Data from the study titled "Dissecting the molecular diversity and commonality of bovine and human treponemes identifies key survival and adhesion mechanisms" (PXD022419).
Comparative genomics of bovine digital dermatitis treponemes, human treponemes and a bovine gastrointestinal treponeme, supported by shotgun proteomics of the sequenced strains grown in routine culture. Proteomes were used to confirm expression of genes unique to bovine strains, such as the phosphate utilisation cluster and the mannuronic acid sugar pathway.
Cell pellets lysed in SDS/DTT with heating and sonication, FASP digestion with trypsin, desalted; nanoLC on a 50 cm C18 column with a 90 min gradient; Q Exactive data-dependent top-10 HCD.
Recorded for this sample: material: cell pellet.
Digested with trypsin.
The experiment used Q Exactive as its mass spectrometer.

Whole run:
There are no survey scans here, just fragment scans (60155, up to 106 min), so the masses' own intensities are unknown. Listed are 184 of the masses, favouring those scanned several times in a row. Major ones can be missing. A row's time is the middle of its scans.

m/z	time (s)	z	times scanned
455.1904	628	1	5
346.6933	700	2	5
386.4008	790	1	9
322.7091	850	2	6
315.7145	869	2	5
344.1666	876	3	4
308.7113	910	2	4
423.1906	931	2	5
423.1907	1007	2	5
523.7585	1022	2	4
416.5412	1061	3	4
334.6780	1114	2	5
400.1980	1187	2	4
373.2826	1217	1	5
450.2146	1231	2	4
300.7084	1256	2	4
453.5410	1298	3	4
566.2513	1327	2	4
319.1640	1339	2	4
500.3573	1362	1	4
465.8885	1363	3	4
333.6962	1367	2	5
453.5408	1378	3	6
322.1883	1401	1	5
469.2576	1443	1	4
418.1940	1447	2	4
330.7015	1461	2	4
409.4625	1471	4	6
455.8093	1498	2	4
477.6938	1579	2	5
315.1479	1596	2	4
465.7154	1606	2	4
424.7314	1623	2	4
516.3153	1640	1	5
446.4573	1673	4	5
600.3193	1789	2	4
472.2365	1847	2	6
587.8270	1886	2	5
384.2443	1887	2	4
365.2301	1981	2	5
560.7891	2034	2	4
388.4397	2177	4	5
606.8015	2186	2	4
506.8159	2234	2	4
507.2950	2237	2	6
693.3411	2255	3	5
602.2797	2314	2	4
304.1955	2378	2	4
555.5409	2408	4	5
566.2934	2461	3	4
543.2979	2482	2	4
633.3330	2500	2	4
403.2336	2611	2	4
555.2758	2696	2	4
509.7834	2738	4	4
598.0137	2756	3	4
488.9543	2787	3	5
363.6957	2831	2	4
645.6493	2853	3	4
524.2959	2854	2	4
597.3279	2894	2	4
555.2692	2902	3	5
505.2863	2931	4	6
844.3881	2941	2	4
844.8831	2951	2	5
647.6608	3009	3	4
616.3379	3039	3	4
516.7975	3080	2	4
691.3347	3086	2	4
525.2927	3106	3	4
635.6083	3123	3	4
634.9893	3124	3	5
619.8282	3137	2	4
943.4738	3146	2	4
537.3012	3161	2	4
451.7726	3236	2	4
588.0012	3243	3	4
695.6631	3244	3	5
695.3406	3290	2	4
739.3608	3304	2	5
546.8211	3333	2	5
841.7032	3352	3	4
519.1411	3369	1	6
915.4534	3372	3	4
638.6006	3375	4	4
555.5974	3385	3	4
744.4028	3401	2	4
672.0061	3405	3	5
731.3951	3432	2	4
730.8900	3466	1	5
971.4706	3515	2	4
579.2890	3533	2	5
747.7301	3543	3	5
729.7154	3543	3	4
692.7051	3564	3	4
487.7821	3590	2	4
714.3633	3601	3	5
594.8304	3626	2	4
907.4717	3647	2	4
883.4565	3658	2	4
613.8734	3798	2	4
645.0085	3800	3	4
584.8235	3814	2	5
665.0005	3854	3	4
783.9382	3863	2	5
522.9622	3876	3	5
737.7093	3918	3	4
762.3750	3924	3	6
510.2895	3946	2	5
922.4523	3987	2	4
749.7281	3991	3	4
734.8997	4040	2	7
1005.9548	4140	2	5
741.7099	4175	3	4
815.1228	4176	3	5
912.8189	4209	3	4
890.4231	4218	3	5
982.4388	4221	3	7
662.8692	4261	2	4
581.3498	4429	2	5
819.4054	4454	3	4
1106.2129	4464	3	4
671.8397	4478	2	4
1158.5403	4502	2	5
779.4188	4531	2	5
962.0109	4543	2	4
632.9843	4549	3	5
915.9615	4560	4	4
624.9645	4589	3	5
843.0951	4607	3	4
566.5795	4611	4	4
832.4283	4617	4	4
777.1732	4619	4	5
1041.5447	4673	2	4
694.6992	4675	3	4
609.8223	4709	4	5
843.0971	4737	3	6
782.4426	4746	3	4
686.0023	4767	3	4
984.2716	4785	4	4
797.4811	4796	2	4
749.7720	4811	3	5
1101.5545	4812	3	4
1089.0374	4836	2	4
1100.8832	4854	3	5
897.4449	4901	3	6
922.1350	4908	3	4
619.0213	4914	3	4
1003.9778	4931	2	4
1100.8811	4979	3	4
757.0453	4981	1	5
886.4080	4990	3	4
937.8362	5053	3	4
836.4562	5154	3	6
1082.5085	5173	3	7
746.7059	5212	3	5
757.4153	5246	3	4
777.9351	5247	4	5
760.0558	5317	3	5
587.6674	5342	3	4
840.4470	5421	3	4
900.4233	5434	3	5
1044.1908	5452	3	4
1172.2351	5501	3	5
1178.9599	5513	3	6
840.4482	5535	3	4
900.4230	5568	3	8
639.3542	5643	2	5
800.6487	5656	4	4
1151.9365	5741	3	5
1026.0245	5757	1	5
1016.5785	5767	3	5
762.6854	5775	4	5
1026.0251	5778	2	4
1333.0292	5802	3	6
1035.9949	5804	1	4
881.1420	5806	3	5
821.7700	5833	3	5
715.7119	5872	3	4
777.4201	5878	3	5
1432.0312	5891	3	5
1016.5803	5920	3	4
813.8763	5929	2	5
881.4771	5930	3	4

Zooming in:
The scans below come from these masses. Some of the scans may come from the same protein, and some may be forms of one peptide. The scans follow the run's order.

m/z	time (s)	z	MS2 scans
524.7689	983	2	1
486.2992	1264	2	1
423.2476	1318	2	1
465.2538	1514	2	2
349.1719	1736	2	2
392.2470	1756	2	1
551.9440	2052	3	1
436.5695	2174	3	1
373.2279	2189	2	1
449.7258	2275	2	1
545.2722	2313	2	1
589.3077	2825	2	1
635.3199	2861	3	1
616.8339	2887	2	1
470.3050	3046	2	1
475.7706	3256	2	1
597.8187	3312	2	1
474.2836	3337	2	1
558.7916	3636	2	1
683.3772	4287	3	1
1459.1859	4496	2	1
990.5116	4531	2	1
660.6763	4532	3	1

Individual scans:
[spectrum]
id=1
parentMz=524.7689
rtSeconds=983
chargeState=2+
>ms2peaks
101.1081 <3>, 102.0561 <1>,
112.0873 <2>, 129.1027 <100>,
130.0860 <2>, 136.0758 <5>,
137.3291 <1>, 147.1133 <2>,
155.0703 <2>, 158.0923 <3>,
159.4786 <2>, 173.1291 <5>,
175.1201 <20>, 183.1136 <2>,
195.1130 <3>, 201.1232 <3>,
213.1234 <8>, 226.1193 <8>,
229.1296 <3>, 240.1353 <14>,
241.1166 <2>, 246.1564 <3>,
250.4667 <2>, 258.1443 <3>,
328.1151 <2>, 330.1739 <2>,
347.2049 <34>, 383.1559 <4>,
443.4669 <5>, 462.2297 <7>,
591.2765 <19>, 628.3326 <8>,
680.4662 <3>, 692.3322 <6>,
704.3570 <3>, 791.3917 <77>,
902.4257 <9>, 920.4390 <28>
Possible sequences:
  KESIEDTAR (99%)
From: Ornithine carbamoyltransferase (argI, A0A0B7GUI7, Treponema phagedenis)
Explained peaks: 175.1201 y1; 246.1564 y2; 347.2049 y3; 462.2297 y4; 591.2765 y5; 704.3570 y6; 791.3917 y7; 920.4390 y8; 258.1443 b2; 158.0923 y1-NH3; 229.1296 y2-NH3; 330.1739 y3-NH3; 902.4257 y8-H2O; 240.1353 b2-H2O; 241.1166 b2-NH3; 101.1081 a1; 173.1291 int. SI-CO; 183.1136 int. SI-H2O; 201.1232 int. SI; 102.0561 immonium E; 112.0873 immonium R-NH3

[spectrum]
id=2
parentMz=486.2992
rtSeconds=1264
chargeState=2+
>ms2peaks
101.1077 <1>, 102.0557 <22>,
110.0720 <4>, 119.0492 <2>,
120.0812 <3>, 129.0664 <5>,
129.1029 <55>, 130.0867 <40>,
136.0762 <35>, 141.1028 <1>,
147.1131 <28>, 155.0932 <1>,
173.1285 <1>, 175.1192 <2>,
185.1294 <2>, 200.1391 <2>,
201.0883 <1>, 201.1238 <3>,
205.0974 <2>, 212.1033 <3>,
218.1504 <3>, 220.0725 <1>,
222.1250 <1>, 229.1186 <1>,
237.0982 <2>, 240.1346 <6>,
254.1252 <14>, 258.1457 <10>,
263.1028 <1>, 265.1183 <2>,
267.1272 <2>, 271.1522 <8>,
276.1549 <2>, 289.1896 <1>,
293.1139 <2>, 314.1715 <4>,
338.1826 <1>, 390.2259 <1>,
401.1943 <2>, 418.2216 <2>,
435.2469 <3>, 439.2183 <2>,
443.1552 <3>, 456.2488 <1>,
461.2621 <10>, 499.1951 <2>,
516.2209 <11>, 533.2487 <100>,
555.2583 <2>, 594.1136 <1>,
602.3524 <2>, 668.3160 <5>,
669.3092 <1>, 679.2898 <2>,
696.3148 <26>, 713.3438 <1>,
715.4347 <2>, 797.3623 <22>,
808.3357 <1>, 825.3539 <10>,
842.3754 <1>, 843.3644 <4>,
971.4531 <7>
Possible sequences:
  KQIAELAAK (99%)
From: Uncharacterized protein (FUT82_00495, A0A5C0R428, Treponema phagedenis)
Explained peaks: 147.1131 y1; 218.1504 y2; 289.1896 y3; 602.3524 y6; 715.4347 y7; 129.1029 y1-H2O; 130.0867 y1-NH3; 200.1391 y2-H2O; 201.1238 y2-NH3; 240.1346 b2-NH3; 101.1077 a1; 102.0557 immonium E
Probable co-eluting peptide: NRFDYEK (2+, m/z 486.23): 271.1522 b2; 276.1549 y2; 418.2216 b3; 439.2183 y3; 533.2487 b4; 696.3148 b5; 825.3539 b6

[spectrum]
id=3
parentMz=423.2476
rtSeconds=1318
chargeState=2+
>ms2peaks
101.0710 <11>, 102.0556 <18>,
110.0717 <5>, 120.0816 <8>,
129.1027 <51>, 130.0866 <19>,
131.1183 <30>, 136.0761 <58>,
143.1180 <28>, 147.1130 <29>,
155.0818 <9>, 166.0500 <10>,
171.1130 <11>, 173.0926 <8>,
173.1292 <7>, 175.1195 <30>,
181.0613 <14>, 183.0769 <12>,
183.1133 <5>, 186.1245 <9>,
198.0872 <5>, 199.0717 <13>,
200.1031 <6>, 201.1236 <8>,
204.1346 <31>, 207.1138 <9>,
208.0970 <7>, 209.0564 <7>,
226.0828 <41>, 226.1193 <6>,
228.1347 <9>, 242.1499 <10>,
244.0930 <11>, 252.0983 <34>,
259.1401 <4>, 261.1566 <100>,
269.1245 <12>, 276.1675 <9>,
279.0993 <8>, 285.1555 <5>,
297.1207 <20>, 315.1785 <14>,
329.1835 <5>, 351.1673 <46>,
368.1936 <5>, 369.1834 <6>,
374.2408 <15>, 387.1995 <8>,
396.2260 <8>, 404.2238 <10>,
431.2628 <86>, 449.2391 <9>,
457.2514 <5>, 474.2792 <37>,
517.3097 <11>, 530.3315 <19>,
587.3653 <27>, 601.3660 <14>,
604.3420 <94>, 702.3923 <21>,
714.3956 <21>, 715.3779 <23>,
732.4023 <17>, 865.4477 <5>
Possible sequences:
  LQSLQTR (99%)
From: ABC transporter ATP-binding protein (FUT82_08975, A0AAE6M8V1, Treponema phagedenis)
Explained peaks: 175.1195 y1; 276.1675 y2; 404.2238 y3; 517.3097 y4; 604.3420 y5; 732.4023 y6; 242.1499 b2; 329.1835 b3; 259.1401 y2-NH3; 387.1995 y3-NH3; 714.3956 y6-H2O; 715.3779 y6-NH3; 101.0710 immonium Q
Probable co-eluting peptide: ENAVGIGGK (2+, m/z 422.73): 147.1130 y1; 204.1346 y2; 244.0930 b2; 261.1566 y3; 374.2408 y4; 431.2628 y5; 530.3315 y6; 601.3660 y7

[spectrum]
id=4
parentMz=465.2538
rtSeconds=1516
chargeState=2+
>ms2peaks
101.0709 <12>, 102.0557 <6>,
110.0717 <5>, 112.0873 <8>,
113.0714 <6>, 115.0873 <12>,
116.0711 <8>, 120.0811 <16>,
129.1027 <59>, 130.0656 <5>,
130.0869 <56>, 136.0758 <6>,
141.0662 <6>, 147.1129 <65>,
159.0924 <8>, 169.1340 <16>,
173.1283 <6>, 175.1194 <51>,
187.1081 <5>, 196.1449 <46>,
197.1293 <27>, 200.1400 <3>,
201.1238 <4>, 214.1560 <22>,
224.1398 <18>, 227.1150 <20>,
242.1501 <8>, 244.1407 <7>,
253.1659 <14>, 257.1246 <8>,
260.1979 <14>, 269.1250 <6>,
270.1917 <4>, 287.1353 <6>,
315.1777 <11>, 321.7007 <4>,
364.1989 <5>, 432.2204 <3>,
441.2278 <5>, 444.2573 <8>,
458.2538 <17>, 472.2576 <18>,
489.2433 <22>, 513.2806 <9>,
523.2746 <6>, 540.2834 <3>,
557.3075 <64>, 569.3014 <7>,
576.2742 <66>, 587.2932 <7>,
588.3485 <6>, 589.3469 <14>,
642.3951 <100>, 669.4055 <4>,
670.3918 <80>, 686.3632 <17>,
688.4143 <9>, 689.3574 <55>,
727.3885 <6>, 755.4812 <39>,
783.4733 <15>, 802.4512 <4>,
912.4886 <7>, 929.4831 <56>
Possible sequences:
  SRVEPWR (90%)
From: Peptide chain release factor 2 (prfB, A0AAE6ITZ0, Treponema phagedenis)
Explained peaks: 175.1194 y1; 458.2538 y3; 587.2932 y4; 686.3632 y5; 244.1407 b2; 472.2576 b4; 569.3014 b5; 441.2278 y3-NH3; 227.1150 b2-NH3; 444.2573 a4; 102.0557 immonium E; 112.0873 immonium R-NH3; 159.0924 immonium W
Probable co-eluting peptide: QLLSGGAER (2+, m/z 465.76): 242.1501 b2; 432.2204 y4; 489.2433 y5; 576.2742 y6; 689.3574 y7

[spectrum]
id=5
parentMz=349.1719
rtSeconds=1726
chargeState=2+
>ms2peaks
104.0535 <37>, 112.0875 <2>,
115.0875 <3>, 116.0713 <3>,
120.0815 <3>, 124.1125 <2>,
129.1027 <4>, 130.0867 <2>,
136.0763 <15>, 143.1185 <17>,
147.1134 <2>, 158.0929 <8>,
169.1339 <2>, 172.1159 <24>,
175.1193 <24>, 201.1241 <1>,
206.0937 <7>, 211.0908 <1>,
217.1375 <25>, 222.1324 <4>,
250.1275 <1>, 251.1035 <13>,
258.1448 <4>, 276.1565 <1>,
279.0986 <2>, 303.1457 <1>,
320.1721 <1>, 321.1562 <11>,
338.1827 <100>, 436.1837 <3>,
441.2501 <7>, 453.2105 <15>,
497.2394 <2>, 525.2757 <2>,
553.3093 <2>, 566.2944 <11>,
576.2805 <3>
Possible sequences: unassigned

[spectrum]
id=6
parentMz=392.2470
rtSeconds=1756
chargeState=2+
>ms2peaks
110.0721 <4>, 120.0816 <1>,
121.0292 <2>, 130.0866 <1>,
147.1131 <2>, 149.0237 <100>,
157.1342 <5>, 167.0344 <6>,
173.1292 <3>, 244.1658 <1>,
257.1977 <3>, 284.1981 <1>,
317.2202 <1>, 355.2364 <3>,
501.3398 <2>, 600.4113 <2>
Possible sequences:
  ALAQRPK (25%)
From: ABC transporter domain-containing protein (TPHV1_150006, A0A0B7GR94, Treponema phagedenis), if the peptide is right
Explained peaks: 147.1131 y1; 244.1658 y2; 130.0866 y1-NH3; 157.1342 a2

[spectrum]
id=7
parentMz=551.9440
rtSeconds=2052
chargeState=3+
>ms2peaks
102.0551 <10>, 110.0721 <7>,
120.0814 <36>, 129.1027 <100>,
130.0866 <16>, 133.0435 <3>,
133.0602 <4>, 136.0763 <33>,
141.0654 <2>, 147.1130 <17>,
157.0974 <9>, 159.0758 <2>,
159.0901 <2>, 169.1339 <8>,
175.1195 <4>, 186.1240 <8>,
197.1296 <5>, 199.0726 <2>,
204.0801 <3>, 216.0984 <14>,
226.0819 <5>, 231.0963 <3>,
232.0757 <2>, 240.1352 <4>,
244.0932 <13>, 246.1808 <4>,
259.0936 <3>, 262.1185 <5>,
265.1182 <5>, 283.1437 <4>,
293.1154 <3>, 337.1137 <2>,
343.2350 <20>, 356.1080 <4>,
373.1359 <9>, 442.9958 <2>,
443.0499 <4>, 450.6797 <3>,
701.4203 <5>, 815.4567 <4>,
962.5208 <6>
Possible sequences:
  GVNEEYFNTEKPVK (99%)
From: ABC transporter ATP-binding protein (FUT82_08975, A0AAE6M8V1, Treponema phagedenis)
Explained peaks: 147.1130 y1; 246.1808 y2; 343.2350 y3; 701.4203 y6; 815.4567 y7; 962.5208 y8; 157.0974 b2; 130.0866 y1-NH3; 129.1027 a2; 169.1339 int. PV-CO; 197.1296 int. PV; 216.0984 int. NT; 226.0819 int. NE-H2O; 231.0963 int. TE; 244.0932 int. NE; 259.0936 int. EE; 262.1185 int. FN; 265.1182 int. EY-CO; 293.1154 int. EY; 373.1359 int. NEE; 102.0551 immonium E; 120.0814 immonium F; 136.0763 immonium Y

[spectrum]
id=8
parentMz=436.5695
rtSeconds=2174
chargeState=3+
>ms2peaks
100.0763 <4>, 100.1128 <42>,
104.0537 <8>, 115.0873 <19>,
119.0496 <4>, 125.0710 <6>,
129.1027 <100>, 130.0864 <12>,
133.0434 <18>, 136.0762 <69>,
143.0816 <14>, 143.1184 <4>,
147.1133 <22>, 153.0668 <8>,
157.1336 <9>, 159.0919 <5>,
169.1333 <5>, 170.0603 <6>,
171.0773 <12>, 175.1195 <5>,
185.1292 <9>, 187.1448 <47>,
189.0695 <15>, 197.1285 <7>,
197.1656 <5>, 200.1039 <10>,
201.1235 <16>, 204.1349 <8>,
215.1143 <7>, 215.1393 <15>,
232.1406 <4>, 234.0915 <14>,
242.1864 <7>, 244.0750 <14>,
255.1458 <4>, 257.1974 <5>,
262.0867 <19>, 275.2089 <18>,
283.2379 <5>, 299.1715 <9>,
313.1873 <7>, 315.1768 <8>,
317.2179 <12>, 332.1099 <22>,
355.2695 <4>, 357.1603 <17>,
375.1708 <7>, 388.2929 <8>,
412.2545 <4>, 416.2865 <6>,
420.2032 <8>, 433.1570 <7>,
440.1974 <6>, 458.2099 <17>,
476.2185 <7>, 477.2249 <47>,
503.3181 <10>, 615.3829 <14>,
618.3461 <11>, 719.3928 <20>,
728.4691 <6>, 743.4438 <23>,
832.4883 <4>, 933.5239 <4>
Possible sequences:
  C[Carbamidomethyl]TITLTDDLKK (99%)
From: Ornithine carbamoyltransferase (argI, A0A0B7GUI7, Treponema phagedenis)
Explained peaks: 147.1133 y1; 275.2089 y2; 388.2929 y3; 503.3181 y4; 618.3461 y5; 719.3928 y6; 832.4883 y7; 933.5239 y8; 262.0867 b2; 375.1708 b3; 476.2185 b4; 129.1027 y1-H2O; 130.0864 y1-NH3; 257.1974 y2-H2O; 244.0750 b2-H2O; 357.1603 b3-H2O; 458.2099 b4-H2O; 133.0434 a1; 234.0915 a2; 332.1099 int. TDD
Probable co-eluting peptide: AALAQVIGK (2+, m/z 435.78): 143.0816 b2; 204.1349 y2; 317.2179 y3; 416.2865 y4; 615.3829 y6; 728.4691 y7

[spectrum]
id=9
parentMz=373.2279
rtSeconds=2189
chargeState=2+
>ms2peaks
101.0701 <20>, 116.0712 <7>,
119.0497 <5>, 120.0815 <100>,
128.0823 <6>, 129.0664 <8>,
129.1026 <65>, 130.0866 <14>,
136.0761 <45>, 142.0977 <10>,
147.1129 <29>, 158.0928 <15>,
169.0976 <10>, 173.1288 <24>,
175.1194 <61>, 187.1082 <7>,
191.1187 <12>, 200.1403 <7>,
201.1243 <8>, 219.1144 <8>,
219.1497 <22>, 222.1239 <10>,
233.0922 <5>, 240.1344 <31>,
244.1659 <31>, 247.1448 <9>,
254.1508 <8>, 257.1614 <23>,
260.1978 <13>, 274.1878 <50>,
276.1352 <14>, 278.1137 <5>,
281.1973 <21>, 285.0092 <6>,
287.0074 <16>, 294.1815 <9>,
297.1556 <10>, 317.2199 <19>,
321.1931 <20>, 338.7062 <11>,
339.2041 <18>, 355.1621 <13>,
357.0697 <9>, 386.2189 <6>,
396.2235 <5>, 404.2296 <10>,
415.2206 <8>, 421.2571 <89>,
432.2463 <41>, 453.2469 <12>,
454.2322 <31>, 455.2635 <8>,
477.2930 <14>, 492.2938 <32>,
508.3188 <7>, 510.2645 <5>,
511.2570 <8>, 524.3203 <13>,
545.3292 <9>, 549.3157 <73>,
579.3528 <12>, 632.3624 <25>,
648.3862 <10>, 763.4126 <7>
Possible sequences:
  SILDGIK (85%)
From: HAD superfamily hydrolase (TIGR01509 family) (HNP76_001448, A0A7W8G922, Treponema ruminis)
Explained peaks: 147.1129 y1; 260.1978 y2; 317.2199 y3; 432.2463 y4; 545.3292 y5; 201.1243 b2; 129.1026 y1-H2O; 130.0866 y1-NH3; 415.2206 y4-NH3; 321.1931 y6-NH3 2+; 173.1288 a2
Probable co-eluting peptide: QKVDVGAFVR (3+, m/z 373.55): 175.1194 y1; 257.1614 b2; 274.1878 y2; 421.2571 y3; 492.2938 y4; 549.3157 y5; 648.3862 y6; 763.4126 y7

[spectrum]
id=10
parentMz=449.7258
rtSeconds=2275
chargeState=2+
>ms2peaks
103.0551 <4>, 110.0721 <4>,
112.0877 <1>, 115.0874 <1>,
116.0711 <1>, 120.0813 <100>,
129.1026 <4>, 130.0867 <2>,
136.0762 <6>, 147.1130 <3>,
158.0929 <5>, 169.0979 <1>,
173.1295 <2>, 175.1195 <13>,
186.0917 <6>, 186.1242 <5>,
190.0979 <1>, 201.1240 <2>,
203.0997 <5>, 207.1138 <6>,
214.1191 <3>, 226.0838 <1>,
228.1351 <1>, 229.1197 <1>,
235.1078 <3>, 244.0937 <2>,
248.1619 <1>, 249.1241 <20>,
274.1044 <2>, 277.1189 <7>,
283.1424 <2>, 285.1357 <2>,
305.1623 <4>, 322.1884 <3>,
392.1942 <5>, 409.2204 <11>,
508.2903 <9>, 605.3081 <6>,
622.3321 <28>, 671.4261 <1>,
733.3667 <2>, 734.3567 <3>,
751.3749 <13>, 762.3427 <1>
Possible sequences:
  FENVSFR (99%)
From: ABC transporter ATP-binding protein (FUT82_08975, A0AAE6M8V1, Treponema phagedenis)
Explained peaks: 175.1195 y1; 322.1884 y2; 409.2204 y3; 508.2903 y4; 622.3321 y5; 751.3749 y6; 277.1189 b2; 158.0929 y1-NH3; 305.1623 y2-NH3; 392.1942 y3-NH3; 605.3081 y5-NH3; 733.3667 y6-H2O; 249.1241 a2; 186.1242 int. NV-CO; 207.1138 int. SF-CO; 214.1191 int. NV; 226.0838 int. EN-H2O; 235.1078 int. SF; 244.0937 int. EN; 112.0877 immonium R-NH3; 120.0813 immonium F

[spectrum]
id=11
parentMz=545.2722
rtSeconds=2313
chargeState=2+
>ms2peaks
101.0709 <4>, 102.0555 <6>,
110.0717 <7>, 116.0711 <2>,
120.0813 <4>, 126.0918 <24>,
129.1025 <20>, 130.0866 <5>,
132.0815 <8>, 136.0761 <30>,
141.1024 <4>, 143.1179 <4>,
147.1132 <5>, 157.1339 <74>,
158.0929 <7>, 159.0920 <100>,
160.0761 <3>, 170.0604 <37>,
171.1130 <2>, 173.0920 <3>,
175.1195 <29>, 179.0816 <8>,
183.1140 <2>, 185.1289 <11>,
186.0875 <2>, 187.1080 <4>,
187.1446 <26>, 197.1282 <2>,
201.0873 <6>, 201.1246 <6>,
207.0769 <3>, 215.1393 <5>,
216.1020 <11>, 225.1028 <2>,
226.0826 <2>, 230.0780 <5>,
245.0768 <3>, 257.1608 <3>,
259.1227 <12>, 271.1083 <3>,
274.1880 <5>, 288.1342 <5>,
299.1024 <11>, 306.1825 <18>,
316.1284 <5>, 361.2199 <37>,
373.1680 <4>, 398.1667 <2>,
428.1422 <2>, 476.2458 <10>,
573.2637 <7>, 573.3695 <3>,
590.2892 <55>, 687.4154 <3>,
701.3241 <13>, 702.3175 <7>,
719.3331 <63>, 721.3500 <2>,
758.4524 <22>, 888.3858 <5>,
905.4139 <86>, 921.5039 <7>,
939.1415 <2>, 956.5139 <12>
Possible sequences:
  AIWENDSVR (99%)
From: Uncharacterized protein (FUT82_03980, A0A0B7GXF1, Treponema phagedenis)
Explained peaks: 175.1195 y1; 274.1880 y2; 361.2199 y3; 476.2458 y4; 590.2892 y5; 719.3331 y6; 905.4139 y7; 185.1289 b2; 158.0929 y1-NH3; 257.1608 y2-NH3; 573.2637 y5-NH3; 701.3241 y6-H2O; 888.3858 y7-NH3; 157.1339 a2; 187.1080 int. SV; 230.0780 int. ND; 288.1342 int. WE-CO; 316.1284 int. WE; 102.0555 immonium E; 159.0920 immonium W

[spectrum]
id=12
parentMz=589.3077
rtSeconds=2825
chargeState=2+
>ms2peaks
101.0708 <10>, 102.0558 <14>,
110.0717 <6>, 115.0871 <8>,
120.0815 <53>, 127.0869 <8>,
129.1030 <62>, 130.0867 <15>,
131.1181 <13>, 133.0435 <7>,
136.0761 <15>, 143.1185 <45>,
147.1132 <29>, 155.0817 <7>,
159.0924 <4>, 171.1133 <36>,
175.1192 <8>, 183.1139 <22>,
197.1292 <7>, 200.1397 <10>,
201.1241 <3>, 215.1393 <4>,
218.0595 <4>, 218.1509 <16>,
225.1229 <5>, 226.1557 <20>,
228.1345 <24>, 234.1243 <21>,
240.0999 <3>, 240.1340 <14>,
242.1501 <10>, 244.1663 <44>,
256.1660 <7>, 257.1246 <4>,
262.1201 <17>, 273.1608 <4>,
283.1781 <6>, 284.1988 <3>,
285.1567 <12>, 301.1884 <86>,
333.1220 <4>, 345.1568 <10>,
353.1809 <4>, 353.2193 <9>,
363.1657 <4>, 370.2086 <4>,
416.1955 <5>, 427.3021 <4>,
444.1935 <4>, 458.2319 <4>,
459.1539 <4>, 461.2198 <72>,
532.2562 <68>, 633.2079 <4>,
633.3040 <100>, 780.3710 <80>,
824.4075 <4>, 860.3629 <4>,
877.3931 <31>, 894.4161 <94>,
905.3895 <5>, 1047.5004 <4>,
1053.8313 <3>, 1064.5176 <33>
Possible sequences:
  LGINFTAC[Carbamidomethyl]GPK (99%)
From: Ornithine carbamoyltransferase (argI, A0A0B7GUI7, Treponema phagedenis)
Explained peaks: 147.1132 y1; 244.1663 y2; 301.1884 y3; 461.2198 y4; 532.2562 y5; 633.3040 y6; 780.3710 y7; 894.4161 y8; 1064.5176 y10; 171.1133 b2; 284.1988 b3; 129.1030 y1-H2O; 130.0867 y1-NH3; 226.1557 y2-H2O; 283.1781 y3-H2O; 444.1935 y4-NH3; 877.3931 y8-NH3; 1047.5004 y10-NH3; 143.1185 a2; 127.0869 int. GP-CO; 155.0817 int. GP; 200.1397 int. IN-CO; 218.0595 int. C[Carbamidomethyl]G; 228.1345 int. IN; 234.1243 int. NF-CO; 262.1201 int. NF; 285.1567 int. GIN; 333.1220 int. TAC[Carbamidomethyl]; 345.1568 int. NFT-H2O; 363.1657 int. NFT; 120.0815 immonium F; 133.0435 immonium C(cam)

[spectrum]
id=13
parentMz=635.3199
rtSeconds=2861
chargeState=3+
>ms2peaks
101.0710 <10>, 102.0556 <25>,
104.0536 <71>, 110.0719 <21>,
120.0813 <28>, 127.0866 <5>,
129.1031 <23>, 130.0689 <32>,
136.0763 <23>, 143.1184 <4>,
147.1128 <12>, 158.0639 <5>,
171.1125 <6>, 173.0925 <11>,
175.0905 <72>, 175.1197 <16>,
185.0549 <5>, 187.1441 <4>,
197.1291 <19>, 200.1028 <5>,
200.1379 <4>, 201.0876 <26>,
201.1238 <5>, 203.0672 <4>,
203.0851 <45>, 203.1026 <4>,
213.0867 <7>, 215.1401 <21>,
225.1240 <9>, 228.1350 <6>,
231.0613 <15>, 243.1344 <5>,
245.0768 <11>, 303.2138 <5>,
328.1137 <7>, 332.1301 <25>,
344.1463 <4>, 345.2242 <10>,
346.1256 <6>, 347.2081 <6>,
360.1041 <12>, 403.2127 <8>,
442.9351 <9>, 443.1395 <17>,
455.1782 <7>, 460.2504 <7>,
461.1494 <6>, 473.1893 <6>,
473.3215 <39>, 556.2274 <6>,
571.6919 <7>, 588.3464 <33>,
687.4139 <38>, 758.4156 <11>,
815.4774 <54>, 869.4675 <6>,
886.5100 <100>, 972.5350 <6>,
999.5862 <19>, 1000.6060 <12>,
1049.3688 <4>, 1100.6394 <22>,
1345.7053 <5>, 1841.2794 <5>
Possible sequences:
  MAELDDETLAQVDAVRK (99%)
From: Uncharacterized protein (FUT82_00495, A0A5C0R428, Treponema phagedenis)
Explained peaks: 147.1128 y1; 303.2138 y2; 473.3215 y4; 588.3464 y5; 687.4139 y6; 815.4774 y7; 886.5100 y8; 999.5862 y9; 1100.6394 y10; 203.0851 b2; 332.1301 b3; 129.1031 y1-H2O; 175.0905 a2; 143.1184 int. AV-CO; 171.1125 int. AV; 173.0925 int. AE-CO; 187.1441 int. TL-CO; 197.1291 int. TL-H2O; 200.1028 int. AQ; 200.1379 int. QV-CO; 201.0876 int. AE; 203.0672 int. DD-CO; 215.1401 int. TL; 225.1240 int. EL-H2O; 228.1350 int. QV; 231.0613 int. DD; 243.1344 int. EL; 245.0768 int. DE; 328.1137 int. DET-H2O; 344.1463 int. LDD; 346.1256 int. DET; 360.1041 int. DDE; 461.1494 int. DDET; 473.1893 int. ELDD; 101.0710 immonium Q; 102.0556 immonium E; 104.0536 immonium M

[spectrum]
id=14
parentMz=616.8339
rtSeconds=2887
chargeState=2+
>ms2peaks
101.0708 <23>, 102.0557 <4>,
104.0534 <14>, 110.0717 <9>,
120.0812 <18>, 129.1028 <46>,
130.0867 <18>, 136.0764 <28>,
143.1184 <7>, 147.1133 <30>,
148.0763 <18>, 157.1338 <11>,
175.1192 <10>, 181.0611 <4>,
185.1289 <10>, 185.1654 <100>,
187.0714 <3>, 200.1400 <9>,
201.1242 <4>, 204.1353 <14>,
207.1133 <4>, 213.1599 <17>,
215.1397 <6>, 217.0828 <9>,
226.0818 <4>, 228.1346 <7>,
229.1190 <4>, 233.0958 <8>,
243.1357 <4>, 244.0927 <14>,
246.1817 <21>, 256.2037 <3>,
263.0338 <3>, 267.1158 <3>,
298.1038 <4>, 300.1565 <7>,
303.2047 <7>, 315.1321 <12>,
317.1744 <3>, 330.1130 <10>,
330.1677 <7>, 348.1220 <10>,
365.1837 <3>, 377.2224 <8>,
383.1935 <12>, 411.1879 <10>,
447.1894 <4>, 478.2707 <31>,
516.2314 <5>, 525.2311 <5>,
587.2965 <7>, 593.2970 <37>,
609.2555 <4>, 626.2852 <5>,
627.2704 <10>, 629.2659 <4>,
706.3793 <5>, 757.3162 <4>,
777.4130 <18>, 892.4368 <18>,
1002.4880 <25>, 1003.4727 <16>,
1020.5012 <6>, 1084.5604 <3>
Possible sequences:
  LVQDAIDTMVK (99%)
From: ABC transporter ATP-binding protein (FUT82_08975, A0AAE6M8V1, Treponema phagedenis)
Explained peaks: 147.1133 y1; 246.1817 y2; 377.2224 y3; 478.2707 y4; 593.2970 y5; 706.3793 y6; 777.4130 y7; 892.4368 y8; 1020.5012 y9; 213.1599 b2; 129.1028 y1-H2O; 130.0867 y1-NH3; 1002.4880 y9-H2O; 1003.4727 y9-NH3; 185.1654 a2; 157.1338 int. AI-CO; 185.1289 int. AI; 187.0714 int. DA; 200.1400 int. VQ-CO; 201.1242 int. ID-CO; 217.0828 int. DT; 228.1346 int. VQ; 229.1190 int. ID; 233.0958 int. TM; 244.0927 int. QD; 300.1565 int. DAI; 315.1321 int. QDA; 330.1130 int. DTM-H2O; 330.1677 int. IDT; 348.1220 int. DTM; 447.1894 int. DTMV; 101.0708 immonium Q; 104.0534 immonium M

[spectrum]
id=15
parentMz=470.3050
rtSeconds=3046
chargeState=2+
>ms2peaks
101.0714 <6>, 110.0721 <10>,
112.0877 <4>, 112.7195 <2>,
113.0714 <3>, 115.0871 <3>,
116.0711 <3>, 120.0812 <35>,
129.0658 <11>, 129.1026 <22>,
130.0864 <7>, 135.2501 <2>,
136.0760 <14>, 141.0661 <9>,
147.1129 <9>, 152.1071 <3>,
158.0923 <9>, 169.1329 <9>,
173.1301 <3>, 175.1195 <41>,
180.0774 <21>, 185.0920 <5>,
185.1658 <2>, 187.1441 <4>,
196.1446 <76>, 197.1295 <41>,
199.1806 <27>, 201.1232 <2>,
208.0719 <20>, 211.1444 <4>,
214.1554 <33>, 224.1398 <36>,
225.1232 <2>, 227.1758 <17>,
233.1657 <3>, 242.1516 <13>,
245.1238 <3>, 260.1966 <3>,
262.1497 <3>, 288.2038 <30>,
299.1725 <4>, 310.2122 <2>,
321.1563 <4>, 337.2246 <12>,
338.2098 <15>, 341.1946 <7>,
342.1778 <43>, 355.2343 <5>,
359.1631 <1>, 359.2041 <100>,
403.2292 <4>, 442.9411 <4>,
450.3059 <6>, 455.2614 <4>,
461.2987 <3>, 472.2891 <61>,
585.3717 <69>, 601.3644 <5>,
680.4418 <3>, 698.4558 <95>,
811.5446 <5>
Possible sequences:
  QLLLIPSR (99%)
From: Methyltransferase (FUT82_14645, A0A0B7H116, Treponema phagedenis)
Explained peaks: 175.1195 y1; 262.1497 y2; 359.2041 y3; 472.2891 y4; 585.3717 y5; 698.4558 y6; 811.5446 y7; 242.1516 b2; 355.2343 b3; 158.0923 y1-NH3; 245.1238 y2-NH3; 341.1946 y3-H2O; 342.1778 y3-NH3; 455.2614 y4-NH3; 680.4418 y6-H2O; 224.1398 b2-H2O; 225.1232 b2-NH3; 337.2246 b3-H2O; 338.2098 b3-NH3; 450.3059 b4-H2O; 101.0714 a1; 214.1554 a2; 461.2987 p-H2O 2+; 185.0920 int. PS; 199.1806 int. LL-CO; 211.1444 int. IP; 227.1758 int. LL; 112.0877 immonium R-NH3

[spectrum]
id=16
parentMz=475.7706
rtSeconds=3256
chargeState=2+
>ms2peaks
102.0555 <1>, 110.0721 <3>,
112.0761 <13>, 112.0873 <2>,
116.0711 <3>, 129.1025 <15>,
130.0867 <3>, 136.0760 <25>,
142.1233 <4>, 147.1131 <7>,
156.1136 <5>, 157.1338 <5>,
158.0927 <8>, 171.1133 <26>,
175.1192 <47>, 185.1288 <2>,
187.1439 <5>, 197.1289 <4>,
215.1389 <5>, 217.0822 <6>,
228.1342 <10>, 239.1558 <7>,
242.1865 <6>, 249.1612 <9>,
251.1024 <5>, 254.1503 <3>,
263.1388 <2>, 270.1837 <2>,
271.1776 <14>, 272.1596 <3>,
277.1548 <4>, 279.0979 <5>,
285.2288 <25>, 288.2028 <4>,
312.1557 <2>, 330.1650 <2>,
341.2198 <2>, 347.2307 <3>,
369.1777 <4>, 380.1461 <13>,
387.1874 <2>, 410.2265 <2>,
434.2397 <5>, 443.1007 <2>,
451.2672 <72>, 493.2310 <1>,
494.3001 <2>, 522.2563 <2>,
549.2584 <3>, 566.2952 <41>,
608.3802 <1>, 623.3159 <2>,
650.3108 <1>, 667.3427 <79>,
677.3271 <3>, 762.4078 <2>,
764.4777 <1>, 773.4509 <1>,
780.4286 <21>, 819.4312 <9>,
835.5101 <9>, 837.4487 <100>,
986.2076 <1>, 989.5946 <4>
Possible sequences:
  LGLTDYIR (99%)
From: Uncharacterized protein (FUT82_00495, A0A5C0R428, Treponema phagedenis)
Explained peaks: 175.1192 y1; 288.2028 y2; 451.2672 y3; 566.2952 y4; 667.3427 y5; 780.4286 y6; 837.4487 y7; 171.1133 b2; 158.0927 y1-NH3; 271.1776 y2-NH3; 434.2397 y3-NH3; 650.3108 y5-NH3; 819.4312 y7-H2O; 410.2265 y7-H2O 2+; 187.1439 int. LT-CO; 197.1289 int. LT-H2O; 215.1389 int. LT; 217.0822 int. TD; 249.1612 int. YI-CO; 251.1024 int. DY-CO; 254.1503 int. GLT-H2O; 272.1596 int. GLT; 277.1548 int. YI; 279.0979 int. DY; 312.1557 int. LTD-H2O; 330.1650 int. LTD; 380.1461 int. TDY; 387.1874 int. GLTD; 493.2310 int. LTDY; 112.0873 immonium R-NH3; 136.0760 immonium Y

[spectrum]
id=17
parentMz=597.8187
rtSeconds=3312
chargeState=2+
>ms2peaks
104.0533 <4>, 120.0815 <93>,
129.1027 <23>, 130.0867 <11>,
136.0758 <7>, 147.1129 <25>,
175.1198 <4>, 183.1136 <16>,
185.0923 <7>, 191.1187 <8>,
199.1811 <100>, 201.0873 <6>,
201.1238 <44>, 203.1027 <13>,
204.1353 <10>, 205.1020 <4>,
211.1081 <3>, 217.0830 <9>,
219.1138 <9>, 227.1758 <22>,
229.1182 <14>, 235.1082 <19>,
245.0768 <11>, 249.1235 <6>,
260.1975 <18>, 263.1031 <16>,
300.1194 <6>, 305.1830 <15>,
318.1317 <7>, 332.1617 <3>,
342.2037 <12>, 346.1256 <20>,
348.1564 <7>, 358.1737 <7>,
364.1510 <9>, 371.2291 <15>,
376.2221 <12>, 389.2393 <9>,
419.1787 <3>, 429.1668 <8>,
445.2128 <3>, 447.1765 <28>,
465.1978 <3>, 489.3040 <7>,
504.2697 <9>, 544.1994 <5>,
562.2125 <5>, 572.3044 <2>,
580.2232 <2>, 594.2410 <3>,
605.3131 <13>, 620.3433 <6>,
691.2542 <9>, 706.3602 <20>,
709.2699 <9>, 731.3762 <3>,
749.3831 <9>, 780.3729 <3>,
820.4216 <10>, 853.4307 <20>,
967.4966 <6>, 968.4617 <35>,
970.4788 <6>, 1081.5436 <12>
Possible sequences:
  LLDFTTDEIK (99%)
From: Ornithine carbamoyltransferase (argI, A0A0B7GUI7, Treponema phagedenis)
Explained peaks: 147.1129 y1; 260.1975 y2; 389.2393 y3; 504.2697 y4; 605.3131 y5; 706.3602 y6; 853.4307 y7; 968.4617 y8; 1081.5436 y9; 227.1758 b2; 342.2037 b3; 129.1027 y1-H2O; 130.0867 y1-NH3; 371.2291 y3-H2O; 572.3044 b5-H2O; 199.1811 a2; 185.0923 int. TT-H2O; 203.1027 int. TT; 217.0830 int. TD; 235.1082 int. DF-CO; 245.0768 int. DE; 249.1235 int. FT; 263.1031 int. DF; 300.1194 int. TTD-H2O; 318.1317 int. TTD; 346.1256 int. TDE; 364.1510 int. DFT; 447.1765 int. TTDE; 465.1978 int. DFTT; 120.0815 immonium F
Probable co-eluting peptide: EVFAEMLATGK (2+, m/z 598.31): 204.1353 y2; 229.1182 b2; 305.1830 y3; 376.2221 y4; 489.3040 y5; 620.3433 y6; 749.3831 y7; 820.4216 y8; 967.4966 y9

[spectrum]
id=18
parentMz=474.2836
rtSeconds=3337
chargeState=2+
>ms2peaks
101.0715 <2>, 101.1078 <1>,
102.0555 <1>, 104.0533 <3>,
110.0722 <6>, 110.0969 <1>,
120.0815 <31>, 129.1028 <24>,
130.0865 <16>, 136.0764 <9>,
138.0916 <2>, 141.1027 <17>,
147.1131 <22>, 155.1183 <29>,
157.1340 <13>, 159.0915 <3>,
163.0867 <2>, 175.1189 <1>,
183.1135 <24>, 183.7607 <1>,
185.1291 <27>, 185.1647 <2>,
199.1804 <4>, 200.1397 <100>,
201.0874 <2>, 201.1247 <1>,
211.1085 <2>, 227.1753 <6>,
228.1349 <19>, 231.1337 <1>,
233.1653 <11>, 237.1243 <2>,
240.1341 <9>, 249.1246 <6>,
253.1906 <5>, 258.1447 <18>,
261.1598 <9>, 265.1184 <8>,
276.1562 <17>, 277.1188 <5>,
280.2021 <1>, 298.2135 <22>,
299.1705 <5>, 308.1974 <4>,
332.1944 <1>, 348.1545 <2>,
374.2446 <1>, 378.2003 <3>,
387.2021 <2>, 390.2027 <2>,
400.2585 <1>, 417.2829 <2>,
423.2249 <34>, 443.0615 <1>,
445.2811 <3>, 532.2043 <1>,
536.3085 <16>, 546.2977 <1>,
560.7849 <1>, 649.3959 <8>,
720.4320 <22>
Possible sequences:
  NIALLFEK (95%)
From: Ornithine carbamoyltransferase (argI, A0A0B7GUI7, Treponema phagedenis)
Explained peaks: 147.1131 y1; 276.1562 y2; 423.2249 y3; 536.3085 y4; 649.3959 y5; 720.4320 y6; 228.1349 b2; 299.1705 b3; 129.1028 y1-H2O; 130.0865 y1-NH3; 258.1447 y2-H2O; 211.1085 b2-NH3; 200.1397 a2; 157.1340 int. IA-CO; 185.1291 int. IA; 199.1804 int. LL-CO; 227.1753 int. LL; 233.1653 int. LF-CO; 249.1246 int. FE-CO; 261.1598 int. LF; 277.1188 int. FE; 298.2135 int. IAL; 374.2446 int. LLF; 390.2027 int. LFE; 445.2811 int. ALLF; 101.1078 immonium K; 102.0555 immonium E; 120.0815 immonium F

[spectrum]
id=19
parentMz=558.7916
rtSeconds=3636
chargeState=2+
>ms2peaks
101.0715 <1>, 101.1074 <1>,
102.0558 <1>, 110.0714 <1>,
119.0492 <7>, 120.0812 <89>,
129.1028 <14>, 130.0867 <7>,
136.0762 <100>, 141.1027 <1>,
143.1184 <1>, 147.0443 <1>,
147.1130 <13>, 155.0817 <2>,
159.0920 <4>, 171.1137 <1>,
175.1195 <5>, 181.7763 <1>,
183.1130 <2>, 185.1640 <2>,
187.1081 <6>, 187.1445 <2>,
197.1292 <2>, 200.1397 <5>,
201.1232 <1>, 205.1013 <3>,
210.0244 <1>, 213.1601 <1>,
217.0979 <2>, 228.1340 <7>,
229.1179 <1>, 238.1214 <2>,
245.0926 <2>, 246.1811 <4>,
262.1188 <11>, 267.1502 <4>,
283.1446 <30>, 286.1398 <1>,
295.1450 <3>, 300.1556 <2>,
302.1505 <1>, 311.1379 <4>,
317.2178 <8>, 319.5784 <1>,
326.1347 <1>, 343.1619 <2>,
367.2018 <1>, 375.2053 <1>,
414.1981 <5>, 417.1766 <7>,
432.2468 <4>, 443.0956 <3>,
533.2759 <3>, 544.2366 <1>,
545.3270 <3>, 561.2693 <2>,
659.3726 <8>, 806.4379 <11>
Possible sequences:
  YFFNLDAVK (99%)
From: Methyltransferase (FUT82_14645, A0A0B7H116, Treponema phagedenis)
Explained peaks: 147.1130 y1; 246.1811 y2; 317.2178 y3; 432.2468 y4; 545.3270 y5; 659.3726 y6; 806.4379 y7; 311.1379 b2; 129.1028 y1-H2O; 130.0867 y1-NH3; 283.1446 a2; 143.1184 int. AV-CO; 171.1137 int. AV; 200.1397 int. NL-CO; 201.1232 int. LD-CO; 228.1340 int. NL; 229.1179 int. LD; 262.1188 int. FN; 267.1502 int. FF-CO; 286.1398 int. DAV; 295.1450 int. FF; 300.1556 int. LDA; 343.1619 int. NLD; 375.2053 int. FNL; 414.1981 int. NLDA; 101.1074 immonium K; 120.0812 immonium F; 136.0762 immonium Y

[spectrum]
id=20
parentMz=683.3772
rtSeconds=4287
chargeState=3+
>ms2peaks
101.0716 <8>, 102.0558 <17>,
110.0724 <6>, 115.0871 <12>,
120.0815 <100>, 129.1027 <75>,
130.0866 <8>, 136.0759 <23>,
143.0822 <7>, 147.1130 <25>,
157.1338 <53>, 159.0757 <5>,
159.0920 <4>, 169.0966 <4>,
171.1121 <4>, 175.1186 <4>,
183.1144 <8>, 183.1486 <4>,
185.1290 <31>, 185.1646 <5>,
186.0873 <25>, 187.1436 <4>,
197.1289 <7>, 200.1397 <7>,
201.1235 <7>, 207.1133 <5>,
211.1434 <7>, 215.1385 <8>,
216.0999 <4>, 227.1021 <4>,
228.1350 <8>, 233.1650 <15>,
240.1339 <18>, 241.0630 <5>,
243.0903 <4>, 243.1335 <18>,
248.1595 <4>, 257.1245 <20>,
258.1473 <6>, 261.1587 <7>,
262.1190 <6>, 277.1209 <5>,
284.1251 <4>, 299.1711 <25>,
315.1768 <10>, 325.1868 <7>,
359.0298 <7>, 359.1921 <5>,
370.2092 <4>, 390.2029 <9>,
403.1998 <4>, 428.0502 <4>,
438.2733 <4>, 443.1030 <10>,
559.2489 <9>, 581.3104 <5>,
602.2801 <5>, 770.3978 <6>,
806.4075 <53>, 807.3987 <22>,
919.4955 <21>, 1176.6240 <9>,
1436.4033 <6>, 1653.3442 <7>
Possible sequences:
  LANALEFIEKLPEGFQTK (90%)
From: ABC transporter ATP-binding protein (FUT82_08975, A0AAE6M8V1, Treponema phagedenis)
Explained peaks: 147.1130 y1; 248.1595 y2; 806.4075 y7; 919.4955 y8; 1176.6240 y10; 185.1290 b2; 299.1711 b3; 370.2092 b4; 129.1027 y1-H2O; 130.0866 y1-NH3; 359.1921 y3-NH3; 157.1338 a2; 183.1486 int. LP-CO; 186.0873 int. AN; 211.1434 int. LP; 215.1385 int. LE-CO; 227.1021 int. PE; 233.1650 int. FI-CO; 240.1339 int. EK-H2O; 243.1335 int. LE; 257.1245 int. ANA; 258.1473 int. EK; 261.1587 int. FI; 277.1209 int. EF; 284.1251 int. PEG; 390.2029 int. LEF; 559.2489 int. PEGFQ; 101.0716 immonium Q; 102.0558 immonium E; 120.0815 immonium F

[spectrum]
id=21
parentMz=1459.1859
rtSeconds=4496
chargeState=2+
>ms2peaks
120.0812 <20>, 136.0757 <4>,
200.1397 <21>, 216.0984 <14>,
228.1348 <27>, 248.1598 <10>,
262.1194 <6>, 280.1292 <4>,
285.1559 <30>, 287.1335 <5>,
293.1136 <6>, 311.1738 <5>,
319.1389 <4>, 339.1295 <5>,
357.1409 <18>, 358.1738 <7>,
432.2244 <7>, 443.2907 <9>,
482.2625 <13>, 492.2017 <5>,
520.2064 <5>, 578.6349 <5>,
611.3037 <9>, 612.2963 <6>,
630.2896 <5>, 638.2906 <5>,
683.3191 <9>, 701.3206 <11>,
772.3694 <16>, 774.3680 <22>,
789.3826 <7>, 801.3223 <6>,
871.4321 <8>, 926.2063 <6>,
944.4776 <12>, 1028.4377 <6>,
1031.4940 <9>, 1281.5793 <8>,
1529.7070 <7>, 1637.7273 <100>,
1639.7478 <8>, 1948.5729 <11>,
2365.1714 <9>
Possible sequences: no confident match
Some peaks fit a peptide that may have been co-isolated: NLGFNTAAVLYDPGSDYSSGLYESFTK (2+, m/z 1458.69): 228.1348 b2; 248.1598 y2; 285.1559 b3; 432.2244 b4; 482.2625 y4; 611.3037 y5; 774.3680 y6; 944.4776 y8; 1637.7273 y15

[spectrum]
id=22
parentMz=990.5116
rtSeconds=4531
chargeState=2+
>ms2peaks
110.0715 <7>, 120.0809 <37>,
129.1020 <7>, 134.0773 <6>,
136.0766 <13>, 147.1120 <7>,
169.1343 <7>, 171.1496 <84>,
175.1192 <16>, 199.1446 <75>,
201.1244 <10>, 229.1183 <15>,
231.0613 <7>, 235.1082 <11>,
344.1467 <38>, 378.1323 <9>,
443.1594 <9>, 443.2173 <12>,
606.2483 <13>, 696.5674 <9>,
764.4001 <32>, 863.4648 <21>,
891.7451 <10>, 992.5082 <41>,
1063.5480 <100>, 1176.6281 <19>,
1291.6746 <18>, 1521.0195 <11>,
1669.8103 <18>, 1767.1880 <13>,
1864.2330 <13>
Possible sequences:
  VVIDDFDLAEVNLQSFR (99%)
From: ABC transporter ATP-binding protein (FUT82_08975, A0AAE6M8V1, Treponema phagedenis)
Explained peaks: 175.1192 y1; 764.4001 y6; 863.4648 y7; 992.5082 y8; 1063.5480 y9; 1176.6281 y10; 1291.6746 y11; 199.1446 b2; 171.1496 a2; 201.1244 int. ID-CO; 229.1183 int. ID; 231.0613 int. DD; 235.1082 int. SF; 120.0809 immonium F

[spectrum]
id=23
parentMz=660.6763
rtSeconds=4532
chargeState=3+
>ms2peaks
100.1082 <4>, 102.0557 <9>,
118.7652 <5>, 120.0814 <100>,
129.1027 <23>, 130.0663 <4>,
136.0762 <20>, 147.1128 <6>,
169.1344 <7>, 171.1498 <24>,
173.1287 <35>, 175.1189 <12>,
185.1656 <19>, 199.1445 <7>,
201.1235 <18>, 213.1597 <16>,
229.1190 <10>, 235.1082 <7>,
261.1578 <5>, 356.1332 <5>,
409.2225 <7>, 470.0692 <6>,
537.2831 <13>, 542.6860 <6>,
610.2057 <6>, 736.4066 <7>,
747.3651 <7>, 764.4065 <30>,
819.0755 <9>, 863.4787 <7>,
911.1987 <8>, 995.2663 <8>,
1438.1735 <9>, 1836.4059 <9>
The same neutral mass as scan 22, in a different charge state and at about the same time. The peaks in common include that scan's b2, y1, y6 and y7.
Possible sequences:
  VVIDDFDLAEVNLQSFR (90%)
From: ABC transporter ATP-binding protein (FUT82_08975, A0AAE6M8V1, Treponema phagedenis)
Explained peaks: 175.1189 y1; 409.2225 y3; 537.2831 y4; 764.4065 y6; 863.4787 y7; 199.1445 b2; 171.1498 a2; 185.1656 int. VI-CO; 201.1235 int. ID-CO; 213.1597 int. VI; 229.1190 int. ID; 235.1082 int. SF; 102.0557 immonium E; 120.0814 immonium F

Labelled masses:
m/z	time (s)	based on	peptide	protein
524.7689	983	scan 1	KESIEDTAR	argI
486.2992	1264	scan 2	KQIAELAAK	Uncharacterized protein (A0A5C0R428)
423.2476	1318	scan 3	LQSLQTR	ABC transporter ATP-binding protein (A0AAE6M8V1)
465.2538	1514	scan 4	SRVEPWR	prfB
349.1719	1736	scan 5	unknown	-
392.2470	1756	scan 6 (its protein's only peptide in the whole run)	ALAQRPK (only a guess)	ABC transporter domain-containing protein (A0A0B7GR94), if the peptide is right (rests on one peptide)
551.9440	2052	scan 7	GVNEEYFNTEKPVK	ABC transporter ATP-binding protein (A0AAE6M8V1)
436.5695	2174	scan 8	C[Carbamidomethyl]TITLTDDLKK	argI
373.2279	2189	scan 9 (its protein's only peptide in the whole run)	SILDGIK	HAD superfamily hydrolase (TIGR01509 family) (A0A7W8G922) (rests on one peptide)
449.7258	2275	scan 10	FENVSFR	ABC transporter ATP-binding protein (A0AAE6M8V1)
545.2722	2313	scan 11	AIWENDSVR	Uncharacterized protein (A0A0B7GXF1)
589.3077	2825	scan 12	LGINFTAC[Carbamidomethyl]GPK	argI
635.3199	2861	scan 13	MAELDDETLAQVDAVRK	Uncharacterized protein (A0A5C0R428)
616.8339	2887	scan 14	LVQDAIDTMVK	ABC transporter ATP-binding protein (A0AAE6M8V1)
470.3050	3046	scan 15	QLLLIPSR	Methyltransferase (A0A0B7H116)
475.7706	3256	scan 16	LGLTDYIR	Uncharacterized protein (A0A5C0R428)
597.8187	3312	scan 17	LLDFTTDEIK	argI
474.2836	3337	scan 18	NIALLFEK	argI
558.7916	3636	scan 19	YFFNLDAVK	Methyltransferase (A0A0B7H116)
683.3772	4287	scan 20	LANALEFIEKLPEGFQTK	ABC transporter ATP-binding protein (A0AAE6M8V1)
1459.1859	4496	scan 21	unknown	-
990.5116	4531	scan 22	VVIDDFDLAEVNLQSFR	ABC transporter ATP-binding protein (A0AAE6M8V1)
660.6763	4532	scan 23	VVIDDFDLAEVNLQSFR	ABC transporter ATP-binding protein (A0AAE6M8V1)

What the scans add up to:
- Scans 1, 8, 12, 17 and 18: 5 peptides of Ornithine carbamoyltransferase (argI, A0A0B7GUI7, Treponema phagedenis). These scans cover residues 13-22, 48-55, 88-96, 179-189 and 210-220 of its 330 residues.
- Scans 2, 13 and 16: 3 peptides of Uncharacterized protein (FUT82_00495, A0A5C0R428, Treponema phagedenis). These scans cover residues 58-66, 114-121 and 131-147 of its 170 residues.
- Scans 3, 7, 10, 14, 20, 22 and 23: 6 peptides of ABC transporter ATP-binding protein (FUT82_08975, A0AAE6M8V1, Treponema phagedenis). These scans cover residues 8-21, 360-366, 416-432, 471-488, 533-543 and 590-596 of its 596 residues.
- Scans 15 and 19: 2 peptides of Methyltransferase (FUT82_14645, A0A0B7H116, Treponema phagedenis). These scans cover residues 131-138 and 186-194 of its 297 residues.